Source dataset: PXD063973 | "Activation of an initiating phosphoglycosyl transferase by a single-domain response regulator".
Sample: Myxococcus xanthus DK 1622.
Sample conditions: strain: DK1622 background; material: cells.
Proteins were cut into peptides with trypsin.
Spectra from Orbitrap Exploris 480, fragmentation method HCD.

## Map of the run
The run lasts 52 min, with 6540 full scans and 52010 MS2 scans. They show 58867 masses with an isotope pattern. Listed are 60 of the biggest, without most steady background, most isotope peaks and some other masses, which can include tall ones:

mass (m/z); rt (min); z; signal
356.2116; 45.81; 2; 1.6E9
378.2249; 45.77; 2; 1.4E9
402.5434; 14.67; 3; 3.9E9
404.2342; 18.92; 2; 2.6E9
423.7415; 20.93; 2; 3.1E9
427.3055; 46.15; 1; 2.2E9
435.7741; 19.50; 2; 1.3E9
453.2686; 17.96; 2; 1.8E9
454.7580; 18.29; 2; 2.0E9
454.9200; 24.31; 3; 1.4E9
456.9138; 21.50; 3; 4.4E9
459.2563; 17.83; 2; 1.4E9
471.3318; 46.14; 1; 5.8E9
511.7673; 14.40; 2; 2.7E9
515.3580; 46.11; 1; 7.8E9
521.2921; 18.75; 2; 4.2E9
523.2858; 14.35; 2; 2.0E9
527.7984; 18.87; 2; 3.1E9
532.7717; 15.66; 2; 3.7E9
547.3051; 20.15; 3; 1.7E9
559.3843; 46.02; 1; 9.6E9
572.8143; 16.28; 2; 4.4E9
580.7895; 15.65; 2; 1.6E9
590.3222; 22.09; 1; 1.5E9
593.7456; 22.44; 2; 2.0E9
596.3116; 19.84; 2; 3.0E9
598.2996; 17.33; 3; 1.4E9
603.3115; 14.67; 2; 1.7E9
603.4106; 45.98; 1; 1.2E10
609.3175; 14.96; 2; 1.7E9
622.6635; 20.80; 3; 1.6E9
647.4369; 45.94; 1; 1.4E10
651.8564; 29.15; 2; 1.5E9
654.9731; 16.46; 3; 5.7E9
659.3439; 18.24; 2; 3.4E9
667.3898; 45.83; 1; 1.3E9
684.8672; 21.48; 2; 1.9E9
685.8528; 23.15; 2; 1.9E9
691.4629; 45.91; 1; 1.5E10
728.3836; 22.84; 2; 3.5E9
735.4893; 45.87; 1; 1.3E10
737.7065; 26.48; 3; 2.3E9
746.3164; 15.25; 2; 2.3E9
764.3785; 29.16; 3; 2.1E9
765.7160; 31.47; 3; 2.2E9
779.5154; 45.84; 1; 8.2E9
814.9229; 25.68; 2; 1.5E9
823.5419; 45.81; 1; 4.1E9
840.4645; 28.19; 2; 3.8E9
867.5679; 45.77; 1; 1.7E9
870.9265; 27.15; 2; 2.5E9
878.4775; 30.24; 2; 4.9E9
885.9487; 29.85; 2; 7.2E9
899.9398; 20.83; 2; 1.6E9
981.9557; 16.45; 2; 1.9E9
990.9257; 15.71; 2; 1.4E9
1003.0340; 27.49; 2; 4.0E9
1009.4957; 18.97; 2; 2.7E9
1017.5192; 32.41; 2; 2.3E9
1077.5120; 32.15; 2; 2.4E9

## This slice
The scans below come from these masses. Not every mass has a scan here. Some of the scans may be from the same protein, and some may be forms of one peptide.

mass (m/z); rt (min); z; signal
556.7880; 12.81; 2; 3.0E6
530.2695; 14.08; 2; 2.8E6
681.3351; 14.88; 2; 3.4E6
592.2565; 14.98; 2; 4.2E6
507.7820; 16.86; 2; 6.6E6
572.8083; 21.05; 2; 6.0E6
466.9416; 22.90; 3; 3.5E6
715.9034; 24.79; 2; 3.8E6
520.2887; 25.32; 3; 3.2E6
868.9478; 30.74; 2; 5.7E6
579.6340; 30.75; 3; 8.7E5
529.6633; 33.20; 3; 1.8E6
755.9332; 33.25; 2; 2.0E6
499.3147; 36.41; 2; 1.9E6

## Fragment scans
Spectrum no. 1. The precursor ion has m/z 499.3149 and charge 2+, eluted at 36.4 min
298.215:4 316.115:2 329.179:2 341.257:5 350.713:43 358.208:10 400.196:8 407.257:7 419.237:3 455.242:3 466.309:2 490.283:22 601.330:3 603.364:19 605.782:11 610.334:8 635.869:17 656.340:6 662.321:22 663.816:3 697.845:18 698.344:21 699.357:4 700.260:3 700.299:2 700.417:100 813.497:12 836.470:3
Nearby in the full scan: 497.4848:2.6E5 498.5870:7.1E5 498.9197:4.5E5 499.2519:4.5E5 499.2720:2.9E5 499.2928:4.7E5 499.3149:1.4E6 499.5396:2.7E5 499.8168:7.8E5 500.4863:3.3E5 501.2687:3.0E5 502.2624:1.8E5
Likeliest peptide: ALLPLAMLR [confident, 99%]
Protein: Adventurous gliding motility protein (MXAN_2915, Q1D897)
Explained peaks: 419.237 -> y3, 490.283 -> y4, 603.364 -> y5, 700.417 -> y6, 350.713 -> y6(2+), 813.497 -> y7, 407.257 -> y7(2+), 298.215 -> b3

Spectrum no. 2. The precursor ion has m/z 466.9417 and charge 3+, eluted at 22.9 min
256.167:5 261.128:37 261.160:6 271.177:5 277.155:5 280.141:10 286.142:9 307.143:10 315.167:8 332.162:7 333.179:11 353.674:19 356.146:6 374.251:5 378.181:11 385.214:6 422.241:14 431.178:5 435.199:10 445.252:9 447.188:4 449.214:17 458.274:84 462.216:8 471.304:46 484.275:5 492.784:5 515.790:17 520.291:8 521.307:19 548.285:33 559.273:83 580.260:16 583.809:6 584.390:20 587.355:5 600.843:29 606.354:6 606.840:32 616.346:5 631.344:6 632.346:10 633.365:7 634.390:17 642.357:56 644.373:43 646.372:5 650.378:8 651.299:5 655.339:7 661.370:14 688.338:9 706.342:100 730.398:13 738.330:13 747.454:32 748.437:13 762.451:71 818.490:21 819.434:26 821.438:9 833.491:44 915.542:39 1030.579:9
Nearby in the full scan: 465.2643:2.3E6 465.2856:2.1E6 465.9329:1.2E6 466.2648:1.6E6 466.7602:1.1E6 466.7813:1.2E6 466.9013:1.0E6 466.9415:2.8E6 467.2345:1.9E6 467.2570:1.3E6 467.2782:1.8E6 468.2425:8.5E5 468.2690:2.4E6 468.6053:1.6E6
Likeliest peptide: VVGLDPAYLPAKR [confident, 99%]
Protein: Adventurous gliding motility protein (MXAN_2915, Q1D897)
Explained peaks: 374.251 -> y3, 471.304 -> y4, 584.390 -> y5, 747.454 -> y6, 818.490 -> y7, 915.542 -> y8, 458.274 -> y8(2+), 1030.579 -> y9, 515.790 -> y9(2+), 600.843 -> y11(2+), 650.378 -> y12(2+), 256.167 -> b3, 484.275 -> b5, 286.142 -> int GLD, 332.162 -> int PAY, 447.188 -> int DPAY

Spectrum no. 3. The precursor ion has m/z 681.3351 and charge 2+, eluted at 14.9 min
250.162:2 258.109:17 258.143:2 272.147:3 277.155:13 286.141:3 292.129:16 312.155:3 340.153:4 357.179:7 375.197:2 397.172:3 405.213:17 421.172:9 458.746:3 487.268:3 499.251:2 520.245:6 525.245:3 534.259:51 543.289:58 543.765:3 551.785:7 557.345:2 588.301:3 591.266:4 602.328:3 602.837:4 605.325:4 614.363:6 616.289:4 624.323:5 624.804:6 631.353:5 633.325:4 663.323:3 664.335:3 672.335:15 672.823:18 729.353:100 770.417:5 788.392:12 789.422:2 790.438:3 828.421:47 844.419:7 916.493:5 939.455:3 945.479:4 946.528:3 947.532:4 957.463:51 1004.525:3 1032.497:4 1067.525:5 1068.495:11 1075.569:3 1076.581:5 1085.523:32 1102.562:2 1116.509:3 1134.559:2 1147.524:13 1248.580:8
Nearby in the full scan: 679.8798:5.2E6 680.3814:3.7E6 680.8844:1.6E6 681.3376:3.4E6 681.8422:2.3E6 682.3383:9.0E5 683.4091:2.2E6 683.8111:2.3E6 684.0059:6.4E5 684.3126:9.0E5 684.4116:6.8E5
Likeliest peptide: IYQEVGEPAEAR [confident, 99%]
Protein: Adventurous gliding motility protein (MXAN_2915, Q1D897)
Explained peaks: 375.197 -> y3, 543.289 -> y5, 672.335 -> y6, 729.353 -> y7, 828.421 -> y8, 957.463 -> y9, 1085.523 -> y10, 1248.580 -> y11, 277.155 -> b2, 405.213 -> b3, 534.259 -> b4, 633.325 -> b5, 939.455 -> y9-18, 1068.495 -> y10-17, 672.823 -> precursor-17(2+), 258.109 -> int QE, 286.141 -> int EVG, 292.129 -> int YQ, 357.179 -> int QEV, 421.172 -> int YQE
Another precursor seems to contribute: ITDSTDDGPALTR (2+, m/z 681.33): 614.363 -> y6, 844.419 -> y8, 1032.497 -> y10, 1147.524 -> y11

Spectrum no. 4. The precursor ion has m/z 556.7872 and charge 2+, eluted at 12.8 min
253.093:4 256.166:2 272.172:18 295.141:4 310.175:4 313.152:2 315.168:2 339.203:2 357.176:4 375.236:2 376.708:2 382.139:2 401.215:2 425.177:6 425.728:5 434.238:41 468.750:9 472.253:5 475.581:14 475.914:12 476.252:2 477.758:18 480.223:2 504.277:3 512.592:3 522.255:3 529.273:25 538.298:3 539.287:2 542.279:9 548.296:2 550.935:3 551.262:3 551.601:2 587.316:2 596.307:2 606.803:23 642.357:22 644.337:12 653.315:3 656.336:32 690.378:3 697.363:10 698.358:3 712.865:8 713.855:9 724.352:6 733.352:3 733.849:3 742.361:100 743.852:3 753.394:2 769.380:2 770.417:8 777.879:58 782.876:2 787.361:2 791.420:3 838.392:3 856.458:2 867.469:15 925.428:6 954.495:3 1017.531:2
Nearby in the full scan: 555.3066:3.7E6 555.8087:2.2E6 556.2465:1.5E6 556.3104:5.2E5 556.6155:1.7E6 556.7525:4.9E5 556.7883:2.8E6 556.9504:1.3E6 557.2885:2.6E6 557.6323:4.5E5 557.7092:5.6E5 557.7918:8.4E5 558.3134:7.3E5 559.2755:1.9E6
Likeliest peptide: ASSPQLGAEPR [confident, 99%]
Protein: Adventurous gliding motility protein (MXAN_2915, Q1D897)
Explained peaks: 272.172 -> y2, 401.215 -> y3, 472.253 -> y4, 529.273 -> y5, 642.357 -> y6, 770.417 -> y7, 867.469 -> y8, 434.238 -> y8(2+), 954.495 -> y9, 477.758 -> y9(2+), 753.394 -> y7-17, 376.708 -> y7-18(2+), 425.728 -> y8-17(2+), 468.750 -> y9-18(2+), 295.141 -> int SPQ-18, 313.152 -> int SPQ, 339.203 -> int PQL, 596.307 -> int PQLGAE
Another precursor seems to contribute: ADSNADDLYK (2+, m/z 556.25): 310.175 -> y2, 653.315 -> y5, 724.352 -> y6, 838.392 -> y7, 925.428 -> y8

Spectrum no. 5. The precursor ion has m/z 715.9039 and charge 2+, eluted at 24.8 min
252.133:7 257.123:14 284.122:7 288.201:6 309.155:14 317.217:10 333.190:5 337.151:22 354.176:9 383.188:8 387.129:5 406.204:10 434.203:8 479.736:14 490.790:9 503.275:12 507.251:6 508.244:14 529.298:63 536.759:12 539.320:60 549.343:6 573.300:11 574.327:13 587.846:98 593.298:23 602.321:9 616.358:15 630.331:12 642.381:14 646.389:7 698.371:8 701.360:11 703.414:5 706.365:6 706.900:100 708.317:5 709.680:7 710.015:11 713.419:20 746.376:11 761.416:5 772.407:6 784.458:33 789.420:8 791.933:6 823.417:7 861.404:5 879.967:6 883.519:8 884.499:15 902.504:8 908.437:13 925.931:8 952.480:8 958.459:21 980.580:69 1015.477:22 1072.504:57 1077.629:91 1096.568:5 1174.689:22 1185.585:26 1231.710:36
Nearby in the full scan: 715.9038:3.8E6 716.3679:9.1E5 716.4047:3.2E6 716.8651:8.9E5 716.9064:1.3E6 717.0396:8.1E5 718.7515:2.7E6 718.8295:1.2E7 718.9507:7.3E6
Likeliest peptide: QAGPPPVAAIPDAVK [confident, 99%]
Protein: Adventurous gliding motility protein (MXAN_2915, Q1D897)
Explained peaks: 317.217 -> y3, 529.298 -> y5, 642.381 -> y6, 713.419 -> y7, 784.458 -> y8, 883.519 -> y9, 980.580 -> y10, 490.790 -> y10(2+), 1077.629 -> y11, 539.320 -> y11(2+), 1174.689 -> y12, 587.846 -> y12(2+), 1231.710 -> y13, 616.358 -> y13(2+), 257.123 -> b3, 354.176 -> b4, 789.420 -> b9, 902.504 -> b10, 337.151 -> b4-17, 434.203 -> b5-17, 630.331 -> b7-17, 701.360 -> b8-17, 772.407 -> b9-17, 884.499 -> b10-18, 1096.568 -> b12-18, 706.900 -> precursor-18(2+), 252.133 -> int GPP, 284.122 -> int PDA, 549.343 -> int PPVAAI

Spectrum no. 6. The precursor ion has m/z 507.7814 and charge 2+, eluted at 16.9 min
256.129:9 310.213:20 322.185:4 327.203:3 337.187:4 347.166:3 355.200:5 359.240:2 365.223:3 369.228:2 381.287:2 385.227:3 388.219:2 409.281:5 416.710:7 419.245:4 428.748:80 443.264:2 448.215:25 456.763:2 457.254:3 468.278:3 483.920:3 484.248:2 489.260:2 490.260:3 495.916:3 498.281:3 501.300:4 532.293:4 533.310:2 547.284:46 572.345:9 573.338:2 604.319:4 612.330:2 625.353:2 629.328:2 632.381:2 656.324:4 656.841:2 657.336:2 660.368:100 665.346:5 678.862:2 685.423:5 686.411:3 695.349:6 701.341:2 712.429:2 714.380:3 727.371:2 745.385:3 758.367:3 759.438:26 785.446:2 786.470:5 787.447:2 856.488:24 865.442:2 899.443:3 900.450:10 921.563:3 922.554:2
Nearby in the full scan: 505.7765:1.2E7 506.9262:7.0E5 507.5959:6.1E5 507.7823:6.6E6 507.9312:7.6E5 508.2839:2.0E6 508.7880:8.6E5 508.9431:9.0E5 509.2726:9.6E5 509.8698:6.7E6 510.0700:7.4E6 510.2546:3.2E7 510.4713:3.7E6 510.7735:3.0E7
Likeliest peptide: SAPVLVTDGR [confident, 99%]
Protein: Adventurous gliding motility protein (MXAN_2915, Q1D897)
Explained peaks: 347.166 -> y3, 448.215 -> y4, 547.284 -> y5, 660.368 -> y6, 759.438 -> y7, 856.488 -> y8, 428.748 -> y8(2+), 256.129 -> b3, 355.200 -> b4, 468.278 -> b5, 337.187 -> b4-18, 327.203 -> a4, 310.213 -> int PVL, 409.281 -> int PVLV, 625.353 -> int PVLVTD

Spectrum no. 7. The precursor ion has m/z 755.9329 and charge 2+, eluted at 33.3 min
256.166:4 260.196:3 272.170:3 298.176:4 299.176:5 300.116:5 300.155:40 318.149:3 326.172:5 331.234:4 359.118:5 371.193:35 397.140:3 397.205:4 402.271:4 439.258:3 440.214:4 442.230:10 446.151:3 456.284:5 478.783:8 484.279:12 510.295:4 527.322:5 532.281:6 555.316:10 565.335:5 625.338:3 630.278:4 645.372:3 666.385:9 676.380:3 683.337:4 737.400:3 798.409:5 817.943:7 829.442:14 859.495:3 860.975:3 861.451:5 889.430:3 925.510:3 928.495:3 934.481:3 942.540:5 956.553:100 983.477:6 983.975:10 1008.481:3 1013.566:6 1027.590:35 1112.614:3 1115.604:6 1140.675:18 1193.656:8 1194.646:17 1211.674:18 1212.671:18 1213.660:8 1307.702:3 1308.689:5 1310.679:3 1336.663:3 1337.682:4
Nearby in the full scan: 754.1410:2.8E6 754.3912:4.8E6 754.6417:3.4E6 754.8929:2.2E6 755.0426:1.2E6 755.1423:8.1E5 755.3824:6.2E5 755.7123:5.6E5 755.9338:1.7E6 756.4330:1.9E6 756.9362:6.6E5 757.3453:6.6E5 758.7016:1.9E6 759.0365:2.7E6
Likeliest peptide: DALALAPTLLSAQAR [confident, 99%]
Protein: Adventurous gliding motility protein (MXAN_2915, Q1D897)
Explained peaks: 532.281 -> y5, 645.372 -> y6, 859.495 -> y8, 956.553 -> y9, 478.783 -> y9(2+), 1027.590 -> y10, 1140.675 -> y11, 300.155 -> b3, 371.193 -> b4, 484.279 -> b5, 555.316 -> b6, 456.284 -> a5, 527.322 -> a6, 256.166 -> int ALA

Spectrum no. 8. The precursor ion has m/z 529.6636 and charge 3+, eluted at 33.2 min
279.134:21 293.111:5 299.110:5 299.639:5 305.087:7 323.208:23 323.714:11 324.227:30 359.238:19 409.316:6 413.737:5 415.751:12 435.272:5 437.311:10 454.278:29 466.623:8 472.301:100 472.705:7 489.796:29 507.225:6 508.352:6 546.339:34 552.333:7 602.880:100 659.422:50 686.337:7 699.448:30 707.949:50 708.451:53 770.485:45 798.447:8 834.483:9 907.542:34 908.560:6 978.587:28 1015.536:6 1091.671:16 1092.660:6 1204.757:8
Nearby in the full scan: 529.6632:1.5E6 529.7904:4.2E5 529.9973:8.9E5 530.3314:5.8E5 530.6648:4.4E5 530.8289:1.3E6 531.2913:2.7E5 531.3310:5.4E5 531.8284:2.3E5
Likeliest peptide: TAPLLLAHANLLLAR [confident, 99%]
Protein: Adventurous gliding motility protein (MXAN_2915, Q1D897)
Explained peaks: 359.238 -> y3, 699.448 -> y6, 770.485 -> y7, 907.542 -> y8, 454.278 -> y8(2+), 978.587 -> y9, 489.796 -> y9(2+), 1091.671 -> y10, 546.339 -> y10(2+), 1204.757 -> y11, 602.880 -> y11(2+), 659.422 -> y12(2+), 707.949 -> y13(2+), 472.301 -> y13(3+), 324.227 -> int PLL, 435.272 -> int LLAH, 437.311 -> int PLLL, 508.352 -> int PLLLA, 708.451 -> y13(2+) 13C

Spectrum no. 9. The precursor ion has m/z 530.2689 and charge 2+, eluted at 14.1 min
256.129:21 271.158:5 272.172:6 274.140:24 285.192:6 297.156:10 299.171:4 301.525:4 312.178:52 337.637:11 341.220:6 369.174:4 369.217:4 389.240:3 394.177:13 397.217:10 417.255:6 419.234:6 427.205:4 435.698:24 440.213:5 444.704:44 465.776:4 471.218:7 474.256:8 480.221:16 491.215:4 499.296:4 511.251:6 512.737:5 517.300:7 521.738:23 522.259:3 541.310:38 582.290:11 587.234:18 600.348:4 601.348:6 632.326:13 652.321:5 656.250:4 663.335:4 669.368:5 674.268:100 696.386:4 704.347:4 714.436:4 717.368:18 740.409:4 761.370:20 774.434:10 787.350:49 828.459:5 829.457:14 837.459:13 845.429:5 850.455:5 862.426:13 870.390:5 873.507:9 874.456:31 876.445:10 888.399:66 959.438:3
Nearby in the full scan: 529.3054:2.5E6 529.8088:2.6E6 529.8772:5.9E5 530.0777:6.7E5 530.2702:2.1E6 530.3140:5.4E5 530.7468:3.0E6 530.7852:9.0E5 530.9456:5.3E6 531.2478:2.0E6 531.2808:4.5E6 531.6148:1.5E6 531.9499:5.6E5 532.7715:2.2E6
Likeliest peptide: GQLEDGALEK [fairly confident, 90%]
Protein: Adventurous gliding motility protein (MXAN_2915, Q1D897)
Explained peaks: 389.240 -> y3, 517.300 -> y5, 632.326 -> y6, 761.370 -> y7, 874.456 -> y8, 299.171 -> b3

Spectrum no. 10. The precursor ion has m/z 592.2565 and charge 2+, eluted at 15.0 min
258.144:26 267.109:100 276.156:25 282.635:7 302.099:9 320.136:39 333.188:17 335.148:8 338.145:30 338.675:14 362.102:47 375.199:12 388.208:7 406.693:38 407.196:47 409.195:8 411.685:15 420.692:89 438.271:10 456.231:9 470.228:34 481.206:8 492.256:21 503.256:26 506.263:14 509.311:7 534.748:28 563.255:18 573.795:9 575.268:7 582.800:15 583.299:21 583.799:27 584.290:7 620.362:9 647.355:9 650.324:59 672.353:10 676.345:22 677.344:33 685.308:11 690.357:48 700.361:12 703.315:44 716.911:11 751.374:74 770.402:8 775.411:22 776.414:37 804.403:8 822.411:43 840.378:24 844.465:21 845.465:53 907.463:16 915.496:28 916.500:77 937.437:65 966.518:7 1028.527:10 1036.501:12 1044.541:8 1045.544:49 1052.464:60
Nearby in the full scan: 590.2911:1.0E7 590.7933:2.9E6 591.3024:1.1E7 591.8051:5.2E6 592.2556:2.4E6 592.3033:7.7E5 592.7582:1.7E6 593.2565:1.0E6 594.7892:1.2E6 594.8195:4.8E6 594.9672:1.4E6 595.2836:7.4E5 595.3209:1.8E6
Likeliest peptide: MDDATFQEAR [confident, 99%]
Protein: Adventurous gliding motility protein (MXAN_2915, Q1D897)
Explained peaks: 375.199 -> y3, 503.256 -> y4, 650.324 -> y5, 751.374 -> y6, 822.411 -> y7, 937.437 -> y8, 1052.464 -> y9, 362.102 -> b3, 804.403 -> y7-18, 302.099 -> int DDA
Another precursor seems to contribute: HEAPQLVMEK (2+, m/z 591.30): 267.109 -> b2, 276.156 -> y2, 338.145 -> b3, 407.196 -> y3, 506.263 -> y4, 563.255 -> b5, 676.345 -> b6, 775.411 -> b7, 844.465 -> y7, 915.496 -> y8, 1044.541 -> y9

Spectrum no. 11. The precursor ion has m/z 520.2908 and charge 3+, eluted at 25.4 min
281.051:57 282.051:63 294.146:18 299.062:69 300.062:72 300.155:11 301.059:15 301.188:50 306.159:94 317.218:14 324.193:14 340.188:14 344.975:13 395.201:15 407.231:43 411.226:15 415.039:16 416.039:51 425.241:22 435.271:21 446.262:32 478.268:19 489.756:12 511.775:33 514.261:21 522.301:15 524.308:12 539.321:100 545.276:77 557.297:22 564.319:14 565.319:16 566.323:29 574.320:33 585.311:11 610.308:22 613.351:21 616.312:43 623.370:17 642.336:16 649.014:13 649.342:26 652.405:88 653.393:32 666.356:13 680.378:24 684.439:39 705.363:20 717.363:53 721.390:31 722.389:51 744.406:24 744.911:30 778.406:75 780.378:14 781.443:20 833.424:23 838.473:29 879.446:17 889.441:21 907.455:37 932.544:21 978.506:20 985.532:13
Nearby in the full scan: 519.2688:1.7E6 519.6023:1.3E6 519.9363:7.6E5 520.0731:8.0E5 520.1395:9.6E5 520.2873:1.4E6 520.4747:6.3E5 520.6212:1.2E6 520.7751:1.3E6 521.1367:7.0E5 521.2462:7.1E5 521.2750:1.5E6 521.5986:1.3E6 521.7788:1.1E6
Likeliest peptide: KPLEALEGFQEAVK [fairly confident, 90%]
Protein: Adventurous gliding motility protein (MXAN_2915, Q1D897)
Explained peaks: 317.218 -> y3, 446.262 -> y4, 574.320 -> y5, 721.390 -> y6, 778.406 -> y7, 907.455 -> y8, 539.321 -> b5, 652.405 -> b6, 781.443 -> b7, 838.473 -> b8, 985.532 -> b9, 557.297 -> b10(2+), 889.441 -> y8-18, 411.226 -> b8-17(2+), 300.155 -> int LEG, 340.188 -> int PLE, 524.308 -> int PLEAL

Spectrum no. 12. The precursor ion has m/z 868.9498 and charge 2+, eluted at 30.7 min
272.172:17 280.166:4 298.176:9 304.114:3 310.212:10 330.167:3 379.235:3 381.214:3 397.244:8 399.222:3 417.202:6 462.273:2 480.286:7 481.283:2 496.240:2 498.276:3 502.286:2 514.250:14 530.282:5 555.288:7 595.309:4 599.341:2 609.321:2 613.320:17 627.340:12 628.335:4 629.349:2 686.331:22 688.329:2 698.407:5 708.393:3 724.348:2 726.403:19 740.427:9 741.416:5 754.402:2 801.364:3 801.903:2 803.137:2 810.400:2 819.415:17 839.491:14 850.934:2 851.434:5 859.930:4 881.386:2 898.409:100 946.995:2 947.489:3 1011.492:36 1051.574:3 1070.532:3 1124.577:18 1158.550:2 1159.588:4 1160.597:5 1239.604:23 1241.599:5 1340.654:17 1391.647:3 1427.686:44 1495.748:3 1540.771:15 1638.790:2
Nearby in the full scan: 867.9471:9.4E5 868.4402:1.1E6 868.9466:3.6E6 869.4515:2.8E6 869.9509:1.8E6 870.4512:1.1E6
Likeliest peptide: VPISTDIIPDMGPEPR [confident, 99%]
Protein: Adventurous gliding motility protein (MXAN_2915, Q1D897)
Explained peaks: 272.172 -> y2, 555.288 -> y5, 686.331 -> y6, 801.364 -> y7, 898.409 -> y8, 1011.492 -> y9, 1124.577 -> y10, 1239.604 -> y11, 1340.654 -> y12, 1427.686 -> y13, 1540.771 -> y14, 819.415 -> y15(2+), 310.212 -> b3, 397.244 -> b4, 613.320 -> b6, 726.403 -> b7, 839.491 -> b8, 1051.574 -> b10, 881.386 -> y8-17, 379.235 -> b4-18, 480.286 -> b5-18, 595.309 -> b6-18, 708.393 -> b7-18, 698.407 -> a7, 280.166 -> int PIS-18, 298.176 -> int PIS, 304.114 -> int STD, 330.167 -> int TDI, 399.222 -> int PIST, 514.250 -> int PISTD, 627.340 -> int PISTDI

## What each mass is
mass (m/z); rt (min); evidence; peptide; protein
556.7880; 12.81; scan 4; ASSPQLGAEPR; Adventurous gliding motility protein (Q1D897)
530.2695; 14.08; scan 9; GQLEDGALEK; Adventurous gliding motility protein (Q1D897)
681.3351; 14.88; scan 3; IYQEVGEPAEAR; Adventurous gliding motility protein (Q1D897)
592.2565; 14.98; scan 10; MDDATFQEAR; Adventurous gliding motility protein (Q1D897)
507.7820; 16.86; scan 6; SAPVLVTDGR; Adventurous gliding motility protein (Q1D897)
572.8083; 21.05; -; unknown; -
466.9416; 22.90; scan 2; VVGLDPAYLPAKR; Adventurous gliding motility protein (Q1D897)
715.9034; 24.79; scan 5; QAGPPPVAAIPDAVK; Adventurous gliding motility protein (Q1D897)
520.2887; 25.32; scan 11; KPLEALEGFQEAVK; Adventurous gliding motility protein (Q1D897)
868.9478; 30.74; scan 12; VPISTDIIPDMGPEPR; Adventurous gliding motility protein (Q1D897)
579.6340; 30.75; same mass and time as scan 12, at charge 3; VPISTDIIPDMGPEPR; Adventurous gliding motility protein (Q1D897)
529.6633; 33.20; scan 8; TAPLLLAHANLLLAR; Adventurous gliding motility protein (Q1D897)
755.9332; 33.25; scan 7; DALALAPTLLSAQAR; Adventurous gliding motility protein (Q1D897)
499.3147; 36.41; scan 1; ALLPLAMLR; Adventurous gliding motility protein (Q1D897)

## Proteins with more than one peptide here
- Scans 1, 2, 3, 4, 5, 6, 7, 8, 9, 10, 11 and 12: 12 peptides of Adventurous gliding motility protein (MXAN_2915, Q1D897). These scans cover residues 259-274, 279-289, 294-303, 341-355, 427-436, 449-463, 565-576, 592-600, 692-701, 713-726, 893-907 and 927-939 of its 946 residues.